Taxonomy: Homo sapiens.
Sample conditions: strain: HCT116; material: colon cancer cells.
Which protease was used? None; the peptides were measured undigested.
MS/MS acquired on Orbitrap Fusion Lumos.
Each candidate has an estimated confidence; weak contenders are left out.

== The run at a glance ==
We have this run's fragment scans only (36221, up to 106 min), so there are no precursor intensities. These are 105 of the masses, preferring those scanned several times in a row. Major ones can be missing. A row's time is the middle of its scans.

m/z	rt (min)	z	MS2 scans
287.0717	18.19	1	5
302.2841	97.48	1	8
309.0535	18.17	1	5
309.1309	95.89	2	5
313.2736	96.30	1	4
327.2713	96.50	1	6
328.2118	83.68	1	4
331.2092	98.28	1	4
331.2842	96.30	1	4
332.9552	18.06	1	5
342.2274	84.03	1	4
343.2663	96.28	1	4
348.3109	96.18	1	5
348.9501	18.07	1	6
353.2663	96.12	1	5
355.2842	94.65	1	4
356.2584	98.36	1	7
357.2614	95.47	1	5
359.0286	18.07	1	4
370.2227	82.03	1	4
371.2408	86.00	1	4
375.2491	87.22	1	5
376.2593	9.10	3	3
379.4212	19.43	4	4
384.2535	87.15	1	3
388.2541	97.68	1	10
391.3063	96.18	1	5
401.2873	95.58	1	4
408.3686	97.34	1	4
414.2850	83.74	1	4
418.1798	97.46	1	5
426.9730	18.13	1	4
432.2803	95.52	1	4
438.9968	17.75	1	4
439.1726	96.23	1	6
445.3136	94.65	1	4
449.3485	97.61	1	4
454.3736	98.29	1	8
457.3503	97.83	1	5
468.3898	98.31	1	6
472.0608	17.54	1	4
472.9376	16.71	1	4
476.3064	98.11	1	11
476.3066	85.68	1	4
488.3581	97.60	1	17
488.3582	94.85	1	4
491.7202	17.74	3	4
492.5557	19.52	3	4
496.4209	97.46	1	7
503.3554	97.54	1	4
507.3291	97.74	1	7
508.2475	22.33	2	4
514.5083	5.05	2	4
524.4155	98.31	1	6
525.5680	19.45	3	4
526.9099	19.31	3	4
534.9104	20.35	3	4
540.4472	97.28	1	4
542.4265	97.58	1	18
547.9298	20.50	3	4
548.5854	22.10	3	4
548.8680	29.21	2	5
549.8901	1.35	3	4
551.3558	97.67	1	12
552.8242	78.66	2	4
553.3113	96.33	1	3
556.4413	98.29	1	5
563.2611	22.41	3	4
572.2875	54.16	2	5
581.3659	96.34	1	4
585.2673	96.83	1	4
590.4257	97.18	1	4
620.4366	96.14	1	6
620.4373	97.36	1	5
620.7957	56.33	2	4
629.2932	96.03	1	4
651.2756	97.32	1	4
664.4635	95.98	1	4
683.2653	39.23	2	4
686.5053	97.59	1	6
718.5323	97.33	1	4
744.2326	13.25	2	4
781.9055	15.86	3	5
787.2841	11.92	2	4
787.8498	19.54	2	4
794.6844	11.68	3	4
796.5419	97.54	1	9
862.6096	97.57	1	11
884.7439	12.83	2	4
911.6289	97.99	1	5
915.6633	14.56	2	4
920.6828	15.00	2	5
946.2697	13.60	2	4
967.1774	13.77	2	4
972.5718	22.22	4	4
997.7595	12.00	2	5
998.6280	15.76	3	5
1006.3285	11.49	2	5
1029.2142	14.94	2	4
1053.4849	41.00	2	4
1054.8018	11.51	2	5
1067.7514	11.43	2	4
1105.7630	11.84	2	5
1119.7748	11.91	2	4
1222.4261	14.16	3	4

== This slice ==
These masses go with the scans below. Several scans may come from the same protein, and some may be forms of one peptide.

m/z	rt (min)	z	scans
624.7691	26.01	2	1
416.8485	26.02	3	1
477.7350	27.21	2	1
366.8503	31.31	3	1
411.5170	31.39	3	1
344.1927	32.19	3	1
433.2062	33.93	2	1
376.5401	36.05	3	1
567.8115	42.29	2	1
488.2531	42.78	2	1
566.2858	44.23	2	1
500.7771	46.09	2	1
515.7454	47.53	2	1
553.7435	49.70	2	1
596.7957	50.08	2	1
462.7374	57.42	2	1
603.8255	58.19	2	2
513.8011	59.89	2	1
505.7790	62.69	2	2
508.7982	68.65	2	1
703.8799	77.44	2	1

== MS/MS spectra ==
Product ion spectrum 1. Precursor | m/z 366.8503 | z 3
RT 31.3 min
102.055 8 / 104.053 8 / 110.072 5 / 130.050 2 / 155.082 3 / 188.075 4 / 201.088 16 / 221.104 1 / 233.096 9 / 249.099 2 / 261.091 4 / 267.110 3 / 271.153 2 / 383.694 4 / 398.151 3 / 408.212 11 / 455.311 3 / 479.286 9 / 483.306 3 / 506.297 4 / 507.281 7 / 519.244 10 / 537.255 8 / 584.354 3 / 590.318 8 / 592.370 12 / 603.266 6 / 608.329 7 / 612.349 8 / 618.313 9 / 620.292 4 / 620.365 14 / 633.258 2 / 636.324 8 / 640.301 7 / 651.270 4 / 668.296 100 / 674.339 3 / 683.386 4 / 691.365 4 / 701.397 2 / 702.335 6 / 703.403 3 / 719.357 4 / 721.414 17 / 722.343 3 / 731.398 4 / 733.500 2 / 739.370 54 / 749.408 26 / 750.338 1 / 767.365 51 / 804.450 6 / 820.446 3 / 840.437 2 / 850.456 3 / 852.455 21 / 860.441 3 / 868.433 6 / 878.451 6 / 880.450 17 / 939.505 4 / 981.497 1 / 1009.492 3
Labelled peaks: 102.06 = E immonium; 104.05 = M immonium; 110.07 = H immonium; 201.09 = y2-H2O; 233.10 = a2; 261.09 = b2; 398.15 = b3; 408.21 = int. HNR; 483.31 = int. NRVL; 507.28 = int. HNRV; 537.26 = int. EHNR; 640.30 = a5; 651.27 = b5-NH3; 668.30 = b5; 683.39 = y6-H2O; 701.40 = y6; 739.37 = a6; 750.34 = b6-NH3; 767.37 = b6; 820.45 = y7-H2O; 852.46 = a7; 880.45 = b7; 981.50 = a8; 1009.49 = b8
Peptide call: MEHNRVLEA - high, 99%
Source protein: Fatty acid synthase (FASN, P49327)

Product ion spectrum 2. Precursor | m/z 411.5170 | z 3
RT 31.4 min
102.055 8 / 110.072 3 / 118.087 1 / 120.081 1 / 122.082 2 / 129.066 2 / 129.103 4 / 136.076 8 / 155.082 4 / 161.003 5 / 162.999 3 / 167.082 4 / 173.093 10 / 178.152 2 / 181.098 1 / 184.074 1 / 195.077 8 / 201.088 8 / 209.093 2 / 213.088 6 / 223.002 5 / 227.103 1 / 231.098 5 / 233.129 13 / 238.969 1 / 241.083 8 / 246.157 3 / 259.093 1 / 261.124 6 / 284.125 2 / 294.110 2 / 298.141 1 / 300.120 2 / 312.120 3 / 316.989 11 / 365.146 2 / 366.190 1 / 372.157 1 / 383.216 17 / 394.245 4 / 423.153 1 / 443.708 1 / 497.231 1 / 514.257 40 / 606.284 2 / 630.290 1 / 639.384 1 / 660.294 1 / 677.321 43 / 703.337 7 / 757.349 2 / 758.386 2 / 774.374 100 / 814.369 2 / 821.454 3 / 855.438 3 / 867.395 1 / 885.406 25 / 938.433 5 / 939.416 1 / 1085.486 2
Labelled peaks: 102.06 = a1; 110.07 = H immonium; 136.08 = Y immonium; 173.09 = int. EA-CO; 201.09 = int. EA; 209.09 = int. EP-H2O; 227.10 = int. EP; 231.10 = a2; 233.13 = int. PY-CO; 241.08 = b2-H2O; 246.16 = y2; 259.09 = b2; 261.12 = int. PY; 298.14 = int. AEP; 312.12 = b3-H2O; 366.19 = y3-NH3; 383.22 = y3; 497.23 = y4-NH3; 514.26 = y4; 660.29 = y5-NH3; 677.32 = y5; 757.35 = y6-NH3; 774.37 = y6; 885.41 = y7-H2O; 1085.49 = y9-H2O
Peptide call: EEAEPYMHRA - high, 99%
Source protein: Serine/threonine-protein kinase TAO2 (TAOK2, Q9UL54)

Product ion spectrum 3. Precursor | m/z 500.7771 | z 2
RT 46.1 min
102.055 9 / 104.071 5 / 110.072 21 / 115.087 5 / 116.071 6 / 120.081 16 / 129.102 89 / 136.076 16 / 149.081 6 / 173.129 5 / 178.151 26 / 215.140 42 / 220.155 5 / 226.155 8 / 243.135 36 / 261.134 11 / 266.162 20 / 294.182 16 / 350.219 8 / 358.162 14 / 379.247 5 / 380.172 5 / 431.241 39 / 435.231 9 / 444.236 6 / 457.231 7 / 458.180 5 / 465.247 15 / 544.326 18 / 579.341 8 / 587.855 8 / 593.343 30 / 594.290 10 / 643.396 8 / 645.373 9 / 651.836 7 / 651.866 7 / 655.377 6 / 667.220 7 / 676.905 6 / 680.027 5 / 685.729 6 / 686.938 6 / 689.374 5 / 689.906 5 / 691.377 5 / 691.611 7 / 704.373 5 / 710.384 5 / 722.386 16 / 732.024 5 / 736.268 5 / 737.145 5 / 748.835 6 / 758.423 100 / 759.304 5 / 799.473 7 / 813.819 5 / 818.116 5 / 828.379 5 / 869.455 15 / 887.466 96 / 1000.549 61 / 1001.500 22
Labelled peaks: 102.06 = E immonium; 110.07 = H immonium; 120.08 = F immonium; 215.14 = a2; 243.14 = b2; 266.16 = int. HK; 294.18 = y2; 350.22 = int. VIH; 358.16 = b3; 379.25 = int. IHK; 431.24 = y3; 435.23 = y7-H2O^2; 444.24 = y7^2; 457.23 = b4; 465.25 = int. DVIH; 544.33 = y4; 643.40 = y5; 758.42 = y6; 869.46 = y7-H2O; 887.47 = y7; 1000.55 = precursor
Peptide call: IEDVIHKF - high, 99%
Source protein: Disks large-associated protein 5 (DLGAP5, Q15398)

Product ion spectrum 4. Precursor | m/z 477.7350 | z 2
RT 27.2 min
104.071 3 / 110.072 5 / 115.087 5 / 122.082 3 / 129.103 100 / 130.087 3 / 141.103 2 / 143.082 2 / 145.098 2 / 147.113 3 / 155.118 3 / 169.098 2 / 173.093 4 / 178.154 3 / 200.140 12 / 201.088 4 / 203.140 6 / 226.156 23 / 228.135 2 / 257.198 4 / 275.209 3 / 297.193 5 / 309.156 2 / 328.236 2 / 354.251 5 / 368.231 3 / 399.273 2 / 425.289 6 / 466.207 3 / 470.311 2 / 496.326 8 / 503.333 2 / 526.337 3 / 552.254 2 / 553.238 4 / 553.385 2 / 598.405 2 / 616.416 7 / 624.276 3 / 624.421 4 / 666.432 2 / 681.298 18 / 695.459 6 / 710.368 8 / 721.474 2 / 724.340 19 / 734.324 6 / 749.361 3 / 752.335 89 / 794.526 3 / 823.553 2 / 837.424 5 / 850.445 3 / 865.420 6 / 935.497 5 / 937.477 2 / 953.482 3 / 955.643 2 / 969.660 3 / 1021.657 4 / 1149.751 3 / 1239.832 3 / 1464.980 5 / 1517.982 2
Labelled peaks: 110.07 = H immonium; 173.09 = a2; 201.09 = b2; 203.14 = y2; 466.21 = b4; 553.24 = b5; 624.28 = b6; 681.30 = b7; 724.34 = a8; 734.32 = b8-H2O; 752.34 = b8; 837.42 = a9; 865.42 = b9
Peptide call: AEQHSAGAIA - high, 98%
Source protein: Signal-induced proliferation-associated 1-like protein 3 (SIPA1L3, O60292)

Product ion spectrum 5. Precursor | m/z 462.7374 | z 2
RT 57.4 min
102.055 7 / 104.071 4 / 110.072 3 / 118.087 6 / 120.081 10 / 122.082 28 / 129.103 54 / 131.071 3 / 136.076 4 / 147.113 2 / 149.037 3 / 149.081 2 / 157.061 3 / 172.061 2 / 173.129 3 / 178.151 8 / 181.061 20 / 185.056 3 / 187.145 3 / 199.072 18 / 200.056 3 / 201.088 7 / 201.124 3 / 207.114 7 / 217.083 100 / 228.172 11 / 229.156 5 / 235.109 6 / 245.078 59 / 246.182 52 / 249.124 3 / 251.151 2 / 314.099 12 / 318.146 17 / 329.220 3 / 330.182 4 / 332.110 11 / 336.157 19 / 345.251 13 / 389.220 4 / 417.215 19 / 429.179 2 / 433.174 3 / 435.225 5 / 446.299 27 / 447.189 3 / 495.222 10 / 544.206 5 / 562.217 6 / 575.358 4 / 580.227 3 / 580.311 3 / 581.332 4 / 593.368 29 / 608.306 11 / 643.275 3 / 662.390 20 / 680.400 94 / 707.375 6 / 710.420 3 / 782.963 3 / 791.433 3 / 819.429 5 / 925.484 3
Labelled peaks: 102.06 = E immonium; 118.09 = y1; 120.08 = F immonium; 173.13 = int. TV-CO; 201.12 = int. TV; 207.11 = int. SF-CO; 217.08 = a2; 228.17 = y2-H2O; 229.16 = y2-NH3; 235.11 = int. SF; 245.08 = b2; 246.18 = y2; 249.12 = int. FT; 314.10 = b3-H2O; 318.15 = int. SFT-H2O; 329.22 = int. TVK; 332.11 = b3; 336.16 = int. SFT; 345.25 = y3; 435.23 = int. SFTV; 446.30 = y4; 562.22 = b5-H2O; 575.36 = y5-H2O; 580.23 = b5; 593.37 = y5; 662.39 = y6-H2O; 680.40 = y6; 791.43 = y7-H2O
Peptide call: DESFTVKV - high, 99%
Source protein: Macrophage-stimulating protein receptor (MST1R, Q04912)

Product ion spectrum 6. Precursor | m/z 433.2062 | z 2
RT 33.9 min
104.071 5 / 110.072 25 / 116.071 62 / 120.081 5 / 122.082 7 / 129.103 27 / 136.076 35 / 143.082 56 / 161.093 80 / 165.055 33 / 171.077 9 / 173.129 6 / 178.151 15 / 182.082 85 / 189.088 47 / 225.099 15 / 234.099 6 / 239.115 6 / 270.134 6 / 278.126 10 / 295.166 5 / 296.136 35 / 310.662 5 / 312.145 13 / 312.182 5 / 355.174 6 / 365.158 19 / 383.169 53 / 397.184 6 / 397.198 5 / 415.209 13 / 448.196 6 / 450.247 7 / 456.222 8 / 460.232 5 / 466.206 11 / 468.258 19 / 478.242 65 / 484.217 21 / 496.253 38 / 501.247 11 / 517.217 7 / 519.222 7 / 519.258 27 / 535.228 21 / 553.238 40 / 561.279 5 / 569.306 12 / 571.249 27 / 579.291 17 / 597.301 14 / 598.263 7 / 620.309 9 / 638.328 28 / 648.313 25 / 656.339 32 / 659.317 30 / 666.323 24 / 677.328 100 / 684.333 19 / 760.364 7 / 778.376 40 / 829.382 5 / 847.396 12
Labelled peaks: 110.07 = H immonium; 136.08 = Y immonium; 161.09 = a2; 171.08 = b2-H2O; 182.08 = y1; 189.09 = b2; 225.10 = int. HS; 239.12 = int. TH; 278.13 = int. GTH-H2O; 295.17 = y2; 296.14 = int. GTH; 383.17 = int. GTHS; 397.18 = int. TGTH; 456.22 = a5; 466.21 = b5-H2O; 484.22 = b5; 501.25 = y4-H2O; 519.26 = y4; 553.24 = b6-H2O; 571.25 = b6; 620.31 = y5; 656.34 = a7; 659.32 = y6-H2O; 666.32 = b7-H2O; 677.33 = y6; 684.33 = b7; 760.36 = y7-H2O; 778.38 = y7
Peptide call: STGTHSLY - high, 99%
Source protein: Signal-induced proliferation-associated 1-like protein 3 (SIPA1L3, O60292) (or a close relative)

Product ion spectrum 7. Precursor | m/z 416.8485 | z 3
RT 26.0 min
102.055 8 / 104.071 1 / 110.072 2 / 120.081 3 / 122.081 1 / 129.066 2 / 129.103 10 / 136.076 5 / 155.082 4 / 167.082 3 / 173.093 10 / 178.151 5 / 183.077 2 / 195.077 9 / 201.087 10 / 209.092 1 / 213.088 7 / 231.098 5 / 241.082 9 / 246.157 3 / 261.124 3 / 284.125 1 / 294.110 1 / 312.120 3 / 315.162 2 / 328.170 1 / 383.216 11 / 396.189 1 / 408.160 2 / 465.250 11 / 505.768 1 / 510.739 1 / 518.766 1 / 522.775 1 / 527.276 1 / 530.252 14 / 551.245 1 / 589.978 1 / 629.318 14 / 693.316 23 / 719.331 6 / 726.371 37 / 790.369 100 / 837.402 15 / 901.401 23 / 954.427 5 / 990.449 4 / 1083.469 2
Relative to scan 2, the neutral mass is about 15.99 Da heavier. The peaks in common include that scan's y2 and y3. Shifted by that mass: that scan's y4 to 530.25, y5 to 693.32, y6 to 790.37.
Labelled peaks: 102.06 = a1; 110.07 = H immonium; 136.08 = Y immonium; 173.09 = int. EA-CO; 183.08 = int. EA-H2O; 201.09 = int. EA; 231.10 = a2; 241.08 = b2-H2O; 246.16 = y2; 261.12 = int. PY; 312.12 = b3-H2O; 383.22 = y3; 408.16 = int. PYM(ox); 530.25 = y4; 551.25 = y9-H2O^2; 629.32 = y5-CH4SO; 693.32 = y5; 726.37 = y6-CH4SO; 790.37 = y6; 901.40 = y7-H2O; 990.45 = y8
Peptide call: EEAEPYM(ox)HRA - high, 99%
Source protein: Serine/threonine-protein kinase TAO2 (TAOK2, Q9UL54)

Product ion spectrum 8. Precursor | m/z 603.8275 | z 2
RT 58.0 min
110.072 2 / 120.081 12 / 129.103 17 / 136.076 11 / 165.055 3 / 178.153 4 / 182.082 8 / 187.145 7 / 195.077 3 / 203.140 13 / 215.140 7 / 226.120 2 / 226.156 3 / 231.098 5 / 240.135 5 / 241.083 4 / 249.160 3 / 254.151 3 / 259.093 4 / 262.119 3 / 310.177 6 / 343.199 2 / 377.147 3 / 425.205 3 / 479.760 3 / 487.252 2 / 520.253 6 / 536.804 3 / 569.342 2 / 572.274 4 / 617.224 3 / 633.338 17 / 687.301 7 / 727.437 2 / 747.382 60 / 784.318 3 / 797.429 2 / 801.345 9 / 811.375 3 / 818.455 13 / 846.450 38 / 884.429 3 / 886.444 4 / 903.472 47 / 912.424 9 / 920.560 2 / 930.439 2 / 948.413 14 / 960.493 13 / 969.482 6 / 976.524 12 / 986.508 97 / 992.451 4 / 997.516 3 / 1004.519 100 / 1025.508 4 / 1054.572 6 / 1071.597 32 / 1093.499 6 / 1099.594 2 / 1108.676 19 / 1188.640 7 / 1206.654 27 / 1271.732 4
Labelled peaks: 136.08 = Y immonium; 187.15 = int. TI-CO; 203.14 = y2; 215.14 = int. TI; 343.20 = y4-H2O; 520.25 = b4; 633.34 = b5; 747.38 = b6; 818.46 = a7; 846.45 = b7; 886.44 = b8-NH3; 903.47 = b8; 976.52 = a9; 986.51 = b9-H2O; 1004.52 = b9; 1099.59 = b10-H2O; 1206.65 = precursor
Peptide call: REYALNVGTIA - high, 99%
Source protein: Zinc finger protein 148 (ZNF148, Q9UQR1)

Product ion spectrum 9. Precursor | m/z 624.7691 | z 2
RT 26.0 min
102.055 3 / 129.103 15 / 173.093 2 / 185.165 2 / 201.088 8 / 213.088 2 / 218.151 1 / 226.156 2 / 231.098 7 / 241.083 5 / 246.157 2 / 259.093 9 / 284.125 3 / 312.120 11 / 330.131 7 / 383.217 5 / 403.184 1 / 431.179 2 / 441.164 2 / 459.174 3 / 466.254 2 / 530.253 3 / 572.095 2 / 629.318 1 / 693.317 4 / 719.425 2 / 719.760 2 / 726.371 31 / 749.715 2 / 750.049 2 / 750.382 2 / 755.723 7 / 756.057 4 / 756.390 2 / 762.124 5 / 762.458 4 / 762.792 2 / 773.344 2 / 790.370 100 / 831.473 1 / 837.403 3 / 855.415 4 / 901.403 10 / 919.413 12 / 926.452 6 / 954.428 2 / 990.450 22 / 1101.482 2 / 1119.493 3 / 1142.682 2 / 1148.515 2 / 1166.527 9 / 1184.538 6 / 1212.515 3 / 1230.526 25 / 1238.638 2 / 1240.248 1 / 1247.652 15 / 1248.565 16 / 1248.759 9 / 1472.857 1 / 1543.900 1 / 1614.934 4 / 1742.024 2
Same neutral mass as scan 7, at another charge and at about the same time. Shared peaks include that scan's y2, y3, y4, y5, y6 and y8.
Labelled peaks: 102.06 = a1; 173.09 = int. EA-CO; 201.09 = int. EA; 231.10 = a2; 241.08 = b2-H2O; 246.16 = y2; 259.09 = b2; 312.12 = b3-H2O; 330.13 = b3; 383.22 = y3; 431.18 = a4; 441.16 = b4-H2O; 459.17 = b4; 466.25 = y4-CH4SO; 530.25 = y4; 629.32 = y5-CH4SO; 693.32 = y5; 726.37 = y6-CH4SO; 773.34 = y6-NH3; 790.37 = y6; 855.42 = y7-CH4SO; 901.40 = y7-H2O; 919.41 = y7; 926.45 = y8-CH4SO; 990.45 = y8; 1101.48 = y9-H2O; 1119.49 = y9
Peptide call: EEAEPYM(ox)HRA - high, 99%
Source protein: Serine/threonine-protein kinase TAO2 (TAOK2, Q9UL54)

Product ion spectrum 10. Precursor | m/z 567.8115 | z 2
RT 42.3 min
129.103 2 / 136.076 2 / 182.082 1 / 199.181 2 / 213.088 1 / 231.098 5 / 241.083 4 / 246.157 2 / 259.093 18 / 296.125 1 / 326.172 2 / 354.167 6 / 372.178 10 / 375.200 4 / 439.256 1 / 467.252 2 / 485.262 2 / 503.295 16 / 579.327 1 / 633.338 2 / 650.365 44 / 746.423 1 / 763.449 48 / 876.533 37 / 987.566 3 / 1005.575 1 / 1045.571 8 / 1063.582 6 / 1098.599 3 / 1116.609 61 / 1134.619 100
Labelled peaks: 231.10 = a2; 241.08 = b2-H2O; 246.16 = y2; 259.09 = b2; 354.17 = b3-H2O; 372.18 = b3; 375.20 = y3; 467.25 = b4-H2O; 485.26 = b4; 503.30 = y4; 633.34 = y5-NH3; 650.37 = y5; 746.42 = y6-NH3; 763.45 = y6; 876.53 = y7; 987.57 = y8-H2O; 1005.58 = y8; 1045.57 = b8; 1134.62 = precursor
Peptide call: EEILFKERA - high, 99%
Source protein: E3 SUMO-protein ligase RanBP2 (RANBP2, P49792)

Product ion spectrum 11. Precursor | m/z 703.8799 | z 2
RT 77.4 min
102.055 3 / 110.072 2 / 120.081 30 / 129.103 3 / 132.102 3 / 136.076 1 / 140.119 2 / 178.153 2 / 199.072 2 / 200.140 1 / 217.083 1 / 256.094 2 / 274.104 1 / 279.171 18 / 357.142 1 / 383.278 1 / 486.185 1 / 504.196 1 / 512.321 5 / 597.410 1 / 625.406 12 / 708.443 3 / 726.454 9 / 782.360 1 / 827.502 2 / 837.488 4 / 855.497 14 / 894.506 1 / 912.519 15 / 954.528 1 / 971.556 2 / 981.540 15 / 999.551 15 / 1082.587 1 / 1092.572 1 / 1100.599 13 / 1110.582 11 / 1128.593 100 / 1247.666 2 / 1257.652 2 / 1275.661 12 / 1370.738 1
Labelled peaks: 102.06 = E immonium; 120.08 = F immonium; 132.10 = y1; 199.07 = int. SE-H2O; 217.08 = int. SE; 256.09 = int. EGS-H2O; 274.10 = int. EGS; 279.17 = y2; 383.28 = b3; 512.32 = b4; 597.41 = a5; 625.41 = b5; 708.44 = b6-H2O; 726.45 = b6; 782.36 = y7; 827.50 = a7; 837.49 = b7-H2O; 855.50 = b7; 894.51 = b8-H2O; 912.52 = b8; 971.56 = a9; 981.54 = b9-H2O; 999.55 = b9; 1100.60 = a10; 1110.58 = b10-H2O; 1128.59 = b10; 1247.67 = a11; 1257.65 = b11-H2O; 1275.66 = b11
Peptide call: RLLEITEGSEFL - high, 99%
Source protein: Iron-sulfur cluster assembly 2 homolog, mitochondrial (ISCA2, Q86U28)

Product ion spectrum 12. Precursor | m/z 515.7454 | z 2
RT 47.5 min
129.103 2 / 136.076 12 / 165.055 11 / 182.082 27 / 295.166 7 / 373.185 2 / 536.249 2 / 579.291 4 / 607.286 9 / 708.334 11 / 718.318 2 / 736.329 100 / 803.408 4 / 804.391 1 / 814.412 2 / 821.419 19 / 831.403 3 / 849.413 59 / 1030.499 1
Labelled peaks: 136.08 = Y immonium; 182.08 = y1; 295.17 = y2; 373.19 = b3; 536.25 = b4; 579.29 = a5; 607.29 = b5; 708.33 = a6; 718.32 = b6-H2O; 736.33 = b6; 814.41 = y6; 821.42 = a7; 831.40 = b7-H2O; 849.41 = b7
Peptide call: SERYAELY - high, 99%
Source protein: Immediate early response gene 5-like protein (IER5L, Q5T953)

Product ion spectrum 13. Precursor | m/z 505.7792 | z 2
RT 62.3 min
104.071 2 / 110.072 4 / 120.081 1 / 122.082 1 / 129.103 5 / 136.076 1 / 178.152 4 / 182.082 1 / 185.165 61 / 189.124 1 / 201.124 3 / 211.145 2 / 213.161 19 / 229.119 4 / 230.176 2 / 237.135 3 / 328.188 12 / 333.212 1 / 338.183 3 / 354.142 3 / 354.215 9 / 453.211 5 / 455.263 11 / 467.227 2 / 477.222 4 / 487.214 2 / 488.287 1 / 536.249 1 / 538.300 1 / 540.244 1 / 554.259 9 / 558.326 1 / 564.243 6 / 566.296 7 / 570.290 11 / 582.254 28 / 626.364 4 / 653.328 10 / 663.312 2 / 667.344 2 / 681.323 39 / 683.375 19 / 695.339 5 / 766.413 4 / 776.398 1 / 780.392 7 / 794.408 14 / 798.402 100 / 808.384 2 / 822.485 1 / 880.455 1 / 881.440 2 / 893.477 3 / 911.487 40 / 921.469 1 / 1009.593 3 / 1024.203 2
Labelled peaks: 110.07 = H immonium; 185.17 = a2; 201.12 = int. LD-CO; 213.16 = b2; 229.12 = int. LD; 237.14 = int. HV; 328.19 = b3; 338.18 = int. THV; 354.14 = int. DTH; 354.22 = y3; 453.21 = int. DTHV; 455.26 = y4; 467.23 = int. LDTH; 570.29 = y5; 683.38 = y6; 766.41 = a7; 776.40 = b7-H2O; 780.39 = y7-H2O; 794.41 = b7; 798.40 = y7; 893.48 = b8; 911.49 = y8
Peptide call: VLDLDTHVV - high, 99%
Source protein: Immediate early response gene 5-like protein (IER5L, Q5T953)

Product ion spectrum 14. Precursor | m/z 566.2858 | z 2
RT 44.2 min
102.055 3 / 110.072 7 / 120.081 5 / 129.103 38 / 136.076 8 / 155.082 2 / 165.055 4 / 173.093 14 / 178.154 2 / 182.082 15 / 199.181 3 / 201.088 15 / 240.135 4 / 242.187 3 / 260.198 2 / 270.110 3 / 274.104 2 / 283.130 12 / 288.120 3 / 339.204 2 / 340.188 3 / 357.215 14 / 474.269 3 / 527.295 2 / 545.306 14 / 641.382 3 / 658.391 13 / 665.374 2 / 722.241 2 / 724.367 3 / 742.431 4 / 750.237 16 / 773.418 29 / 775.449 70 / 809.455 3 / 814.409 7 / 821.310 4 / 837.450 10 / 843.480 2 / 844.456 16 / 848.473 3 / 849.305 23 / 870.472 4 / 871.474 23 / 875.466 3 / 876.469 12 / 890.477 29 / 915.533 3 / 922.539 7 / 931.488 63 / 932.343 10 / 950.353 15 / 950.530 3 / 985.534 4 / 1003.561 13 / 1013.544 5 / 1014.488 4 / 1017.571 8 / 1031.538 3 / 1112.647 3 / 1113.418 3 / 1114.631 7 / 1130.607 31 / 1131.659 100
Labelled peaks: 102.06 = E immonium; 173.09 = a2; 201.09 = b2; 270.11 = b3-H2O; 274.10 = int. SAD; 288.12 = b3; 474.27 = y4; 527.30 = y5-H2O; 545.31 = y5; 658.39 = y6; 773.42 = y7; 814.41 = b8; 844.46 = y8; 931.49 = y9; 1014.49 = b10
Peptide call: AESADIARAEV - high, 99%
Source protein: SAC3 domain-containing protein 1 (SAC3D1, A6NKF1)
Likely also present: KLDPYVQRL (2+), giving 242.19 = b2; 357.22 = b3; 775.45 = y6; 890.48 = y7; 1003.56 = y8

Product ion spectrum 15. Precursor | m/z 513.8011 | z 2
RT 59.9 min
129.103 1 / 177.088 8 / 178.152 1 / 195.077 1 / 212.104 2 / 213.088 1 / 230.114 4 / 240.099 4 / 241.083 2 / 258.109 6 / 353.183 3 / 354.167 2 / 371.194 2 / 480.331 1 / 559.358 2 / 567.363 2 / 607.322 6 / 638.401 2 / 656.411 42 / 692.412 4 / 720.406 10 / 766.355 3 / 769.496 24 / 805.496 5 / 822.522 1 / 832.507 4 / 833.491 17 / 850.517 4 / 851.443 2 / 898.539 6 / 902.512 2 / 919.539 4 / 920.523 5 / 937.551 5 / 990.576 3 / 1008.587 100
Labelled peaks: 177.09 = y2; 230.11 = a2; 240.10 = b2-H2O; 241.08 = b2-NH3; 258.11 = b2; 353.18 = b3-H2O; 354.17 = b3-NH3; 371.19 = b3; 480.33 = int. LPRL; 559.36 = y5; 567.36 = int. PRLLS; 607.32 = b5-NH3; 638.40 = y6-H2O; 656.41 = y6; 720.41 = b6-NH3; 769.50 = y7; 822.52 = a7; 832.51 = b7-H2O; 833.49 = b7-NH3; 850.52 = b7; 898.54 = y8; 919.54 = b8-H2O; 920.52 = b8-NH3; 937.55 = b8
Peptide call: QELPRLLSA - high, 99%
Source protein: Fatty acid synthase (FASN, P49327)

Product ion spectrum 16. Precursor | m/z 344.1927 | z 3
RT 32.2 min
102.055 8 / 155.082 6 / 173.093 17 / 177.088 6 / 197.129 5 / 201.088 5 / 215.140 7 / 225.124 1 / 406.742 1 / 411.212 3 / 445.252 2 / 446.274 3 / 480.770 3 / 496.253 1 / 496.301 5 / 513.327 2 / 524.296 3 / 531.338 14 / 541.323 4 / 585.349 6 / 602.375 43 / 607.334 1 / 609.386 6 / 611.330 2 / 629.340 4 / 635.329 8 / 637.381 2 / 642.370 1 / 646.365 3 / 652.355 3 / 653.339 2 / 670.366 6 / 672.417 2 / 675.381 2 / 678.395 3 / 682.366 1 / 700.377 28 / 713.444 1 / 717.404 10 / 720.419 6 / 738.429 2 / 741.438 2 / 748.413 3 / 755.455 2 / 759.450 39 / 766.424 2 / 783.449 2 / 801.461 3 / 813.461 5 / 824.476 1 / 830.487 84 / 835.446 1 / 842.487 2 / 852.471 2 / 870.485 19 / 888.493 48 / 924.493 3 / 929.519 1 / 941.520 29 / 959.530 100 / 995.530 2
Labelled peaks: 102.06 = E immonium; 173.09 = a2; 177.09 = y2; 201.09 = b2; 406.74 = y7-H2O^2; 446.27 = y4; 513.33 = int. RRIS; 541.32 = int. IDRR; 585.35 = y5-NH3; 602.38 = y5; 700.38 = y6-NH3; 717.40 = y6; 813.46 = y7-NH3; 830.49 = y7; 924.49 = b8-NH3; 941.52 = b8; 959.53 = y8
Peptide call: AEIDRRISA - high, 99%
Source protein: MAP3K12-binding inhibitory protein 1 (MBIP, Q9NS73)

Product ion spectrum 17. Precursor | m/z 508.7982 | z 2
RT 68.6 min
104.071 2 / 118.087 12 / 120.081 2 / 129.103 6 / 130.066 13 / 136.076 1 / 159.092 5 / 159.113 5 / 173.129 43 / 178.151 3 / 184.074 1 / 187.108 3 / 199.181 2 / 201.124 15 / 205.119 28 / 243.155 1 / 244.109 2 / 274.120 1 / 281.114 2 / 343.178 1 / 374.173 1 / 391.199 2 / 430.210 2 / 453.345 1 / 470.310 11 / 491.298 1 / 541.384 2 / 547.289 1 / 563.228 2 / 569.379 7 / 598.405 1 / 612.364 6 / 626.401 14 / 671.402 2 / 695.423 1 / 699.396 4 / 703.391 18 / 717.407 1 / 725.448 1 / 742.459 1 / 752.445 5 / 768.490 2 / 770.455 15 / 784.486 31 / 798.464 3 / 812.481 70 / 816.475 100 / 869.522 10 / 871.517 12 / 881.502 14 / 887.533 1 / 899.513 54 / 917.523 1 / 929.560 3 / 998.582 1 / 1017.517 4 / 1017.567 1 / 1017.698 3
Labelled peaks: 118.09 = y1; 159.09 = W immonium; 173.13 = a2; 187.11 = y2-H2O; 201.12 = b2; 205.12 = y2; 244.11 = int. GW; 274.12 = int. WS; 343.18 = int. VGW; 391.20 = y3; 430.21 = y4-H2O; 470.31 = b4; 541.38 = a5; 547.29 = y5; 569.38 = b5; 598.41 = a6; 626.40 = b6; 703.39 = y6; 784.49 = a7; 798.46 = y7-H2O; 812.48 = b7; 816.48 = y7; 871.52 = a8; 881.50 = b8-H2O; 899.51 = b8; 929.56 = y8
Peptide call: SLLRVGWSV - high, 99%
Source protein: Heterogeneous nuclear ribonucleoprotein U-like protein 2 (HNRNPUL2, Q1KMD3)

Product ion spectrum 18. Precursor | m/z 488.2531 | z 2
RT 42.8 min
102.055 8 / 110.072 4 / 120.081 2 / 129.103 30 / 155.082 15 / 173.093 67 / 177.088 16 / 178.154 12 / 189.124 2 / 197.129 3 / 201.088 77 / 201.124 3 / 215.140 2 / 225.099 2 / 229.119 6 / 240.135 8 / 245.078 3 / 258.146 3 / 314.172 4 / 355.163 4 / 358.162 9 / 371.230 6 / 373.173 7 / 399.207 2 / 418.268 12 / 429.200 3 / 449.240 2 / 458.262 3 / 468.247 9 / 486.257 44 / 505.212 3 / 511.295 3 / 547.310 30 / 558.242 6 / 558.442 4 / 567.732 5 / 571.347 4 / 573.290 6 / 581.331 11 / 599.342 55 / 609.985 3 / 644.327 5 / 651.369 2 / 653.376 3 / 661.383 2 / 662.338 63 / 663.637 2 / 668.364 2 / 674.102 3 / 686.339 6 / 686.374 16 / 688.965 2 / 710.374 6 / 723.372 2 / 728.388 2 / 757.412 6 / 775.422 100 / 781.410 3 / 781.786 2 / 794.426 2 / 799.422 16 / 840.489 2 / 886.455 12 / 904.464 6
Labelled peaks: 102.06 = E immonium; 173.09 = a2; 177.09 = y2; 201.09 = b2; 201.12 = y4-NH3^2; 229.12 = int. LD; 240.14 = int. EK-H2O; 245.08 = int. DE; 258.15 = int. EK; 314.17 = b3; 355.16 = int. DEK-H2O; 358.16 = int. ELD; 371.23 = int. EKI; 373.17 = int. DEK; 418.27 = y4; 429.20 = b4; 458.26 = int. EKIS; 486.26 = int. LDEK; 547.31 = y5; 558.24 = b5; 644.33 = y6-H2O; 662.34 = y6; 686.34 = b6; 757.41 = y7-H2O; 775.42 = y7; 781.41 = b7-H2O; 799.42 = b7; 886.46 = b8; 904.46 = y8
Peptide call: AELDEKISA - high, 99%
Source protein: MAP3K12-binding inhibitory protein 1 (MBIP, Q9NS73)

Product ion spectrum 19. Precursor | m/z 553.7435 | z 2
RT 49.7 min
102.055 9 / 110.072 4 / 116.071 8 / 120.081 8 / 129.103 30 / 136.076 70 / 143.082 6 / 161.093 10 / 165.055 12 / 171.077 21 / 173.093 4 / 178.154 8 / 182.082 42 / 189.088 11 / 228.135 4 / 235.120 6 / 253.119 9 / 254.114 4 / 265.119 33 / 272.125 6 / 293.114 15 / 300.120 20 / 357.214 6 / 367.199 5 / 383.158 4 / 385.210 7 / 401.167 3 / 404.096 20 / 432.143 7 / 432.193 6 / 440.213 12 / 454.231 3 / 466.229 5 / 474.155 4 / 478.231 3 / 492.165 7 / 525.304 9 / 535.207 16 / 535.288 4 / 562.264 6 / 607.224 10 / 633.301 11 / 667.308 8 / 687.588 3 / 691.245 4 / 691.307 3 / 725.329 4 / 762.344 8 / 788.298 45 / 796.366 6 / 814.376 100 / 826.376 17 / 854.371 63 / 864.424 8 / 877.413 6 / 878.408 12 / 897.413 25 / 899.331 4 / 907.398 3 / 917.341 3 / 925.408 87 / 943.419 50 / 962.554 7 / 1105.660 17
Labelled peaks: 102.06 = E immonium; 120.08 = F immonium; 136.08 = Y immonium; 182.08 = y1; 253.12 = y2; 265.12 = a2; 293.11 = b2; 562.26 = int. EFRE; 667.31 = y5; 725.33 = b5; 796.37 = y6-H2O; 814.38 = y6; 826.38 = a6; 854.37 = b6; 897.41 = a7; 907.40 = b7-H2O; 925.41 = b7; 943.42 = y7
Peptide call: YEFREEAY - high, 99%
Source protein: Heterogeneous nuclear ribonucleoprotein U-like protein 2 (HNRNPUL2, Q1KMD3)

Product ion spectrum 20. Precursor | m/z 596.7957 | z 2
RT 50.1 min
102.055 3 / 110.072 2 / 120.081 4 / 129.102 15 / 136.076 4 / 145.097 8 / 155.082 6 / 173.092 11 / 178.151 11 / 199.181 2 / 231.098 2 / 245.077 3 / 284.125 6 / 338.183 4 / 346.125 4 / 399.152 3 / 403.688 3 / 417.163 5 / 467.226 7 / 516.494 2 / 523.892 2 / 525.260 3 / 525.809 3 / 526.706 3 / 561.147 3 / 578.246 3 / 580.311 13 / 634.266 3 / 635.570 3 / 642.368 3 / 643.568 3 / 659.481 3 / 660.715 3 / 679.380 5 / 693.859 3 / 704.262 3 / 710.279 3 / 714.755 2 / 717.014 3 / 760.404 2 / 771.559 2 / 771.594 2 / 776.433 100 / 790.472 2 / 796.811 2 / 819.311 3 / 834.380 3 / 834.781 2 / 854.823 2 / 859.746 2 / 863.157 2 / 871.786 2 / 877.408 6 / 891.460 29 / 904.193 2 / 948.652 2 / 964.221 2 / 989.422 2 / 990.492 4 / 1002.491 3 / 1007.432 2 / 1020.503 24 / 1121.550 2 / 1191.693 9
Labelled peaks: 102.06 = E immonium; 136.08 = Y immonium; 145.10 = a2; 155.08 = b2-H2O; 173.09 = b2; 231.10 = int. TE; 245.08 = int. ED; 284.13 = b3-H2O; 338.18 = y2; 346.13 = int. TED; 399.15 = b4-H2O; 417.16 = b4; 467.23 = y3; 580.31 = y4; 679.38 = y5; 776.43 = y6; 891.46 = y7; 1002.49 = y8-H2O; 1020.50 = y8; 1121.55 = y9
Peptide call: ATEDPVLERY - high, 99%
Source protein: POC1 centriolar protein homolog B (POC1B, Q8TC44)

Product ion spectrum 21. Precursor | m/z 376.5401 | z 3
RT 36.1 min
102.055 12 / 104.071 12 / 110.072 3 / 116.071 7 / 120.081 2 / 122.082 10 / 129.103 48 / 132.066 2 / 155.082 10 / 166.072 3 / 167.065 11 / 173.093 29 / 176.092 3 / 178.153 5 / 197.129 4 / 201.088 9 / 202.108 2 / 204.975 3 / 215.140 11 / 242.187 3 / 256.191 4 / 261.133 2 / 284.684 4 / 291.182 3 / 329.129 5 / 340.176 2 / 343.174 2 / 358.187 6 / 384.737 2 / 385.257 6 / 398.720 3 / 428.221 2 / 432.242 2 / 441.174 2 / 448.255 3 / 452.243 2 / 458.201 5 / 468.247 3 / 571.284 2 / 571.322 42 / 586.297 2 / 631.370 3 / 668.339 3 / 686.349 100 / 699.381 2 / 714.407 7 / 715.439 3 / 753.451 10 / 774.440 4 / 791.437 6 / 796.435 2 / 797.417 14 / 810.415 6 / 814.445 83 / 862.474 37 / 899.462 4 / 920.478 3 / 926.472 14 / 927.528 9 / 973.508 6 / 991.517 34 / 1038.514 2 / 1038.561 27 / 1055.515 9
Labelled peaks: 102.06 = E immonium; 116.07 = y1; 173.09 = a2; 201.09 = b2; 242.19 = int. IK; 343.17 = int. GER; 385.26 = y3; 398.72 = y7-H2O^2; 458.20 = int. DGER; 571.32 = y5; 668.34 = y6-H2O; 686.35 = y6; 796.44 = y7-H2O; 797.42 = y7-NH3; 814.45 = y7; 899.46 = b8; 927.53 = y8; 1038.56 = y9-H2O
Peptide call: AEIKDGERLP - high, 99%
Source protein: Coatomer subunit beta' (COPB2, P35606)

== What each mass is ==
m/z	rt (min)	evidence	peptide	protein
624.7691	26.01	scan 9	EEAEPYM(ox)HRA	TAOK2
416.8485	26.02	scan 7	EEAEPYM(ox)HRA	TAOK2
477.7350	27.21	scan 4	AEQHSAGAIA	SIPA1L3
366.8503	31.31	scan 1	MEHNRVLEA	FASN
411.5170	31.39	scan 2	EEAEPYMHRA	TAOK2
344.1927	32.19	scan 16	AEIDRRISA	MBIP
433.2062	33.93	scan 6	STGTHSLY	SIPA1L3 (or a close relative)
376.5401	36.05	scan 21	AEIKDGERLP	COPB2
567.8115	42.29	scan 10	EEILFKERA	RANBP2
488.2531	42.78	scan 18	AELDEKISA	MBIP
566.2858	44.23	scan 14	AESADIARAEV	SAC3D1
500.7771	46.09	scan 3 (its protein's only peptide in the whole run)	IEDVIHKF	DLGAP5 (rests on one peptide)
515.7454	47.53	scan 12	SERYAELY	IER5L
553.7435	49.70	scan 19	YEFREEAY	HNRNPUL2
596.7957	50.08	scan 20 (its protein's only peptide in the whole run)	ATEDPVLERY	POC1B (rests on one peptide)
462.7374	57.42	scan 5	DESFTVKV	MST1R
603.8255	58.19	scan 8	REYALNVGTIA	ZNF148
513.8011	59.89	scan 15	QELPRLLSA	FASN
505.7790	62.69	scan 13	VLDLDTHVV	IER5L
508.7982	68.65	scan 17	SLLRVGWSV	HNRNPUL2
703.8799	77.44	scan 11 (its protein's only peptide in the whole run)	RLLEITEGSEFL	ISCA2 (rests on one peptide)

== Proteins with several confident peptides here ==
- Scans 1 and 15: 2 peptides of Fatty acid synthase (FASN, P49327). These scans cover residues 1176-1184 and 2378-2386 of its 2511 residues.
- Scans 4 and 6: 2 peptides of Signal-induced proliferation-associated 1-like protein 3 (SIPA1L3, O60292). These scans cover residues 679-686 and 863-872 of its 1781 residues. 1 of the peptides could also come from a close relative.
- Scans 12 and 13: 2 peptides of Immediate early response gene 5-like protein (IER5L, Q5T953). These scans cover residues 49-56 and 256-264 of its 404 residues.
- Scans 16 and 18: 2 peptides of MAP3K12-binding inhibitory protein 1 (MBIP, Q9NS73). These scans cover residues 157-165 and 315-323 of its 344 residues.
- Scans 17 and 19: 2 peptides of Heterogeneous nuclear ribonucleoprotein U-like protein 2 (HNRNPUL2, Q1KMD3). These scans cover residues 215-222 and 312-320 of its 747 residues.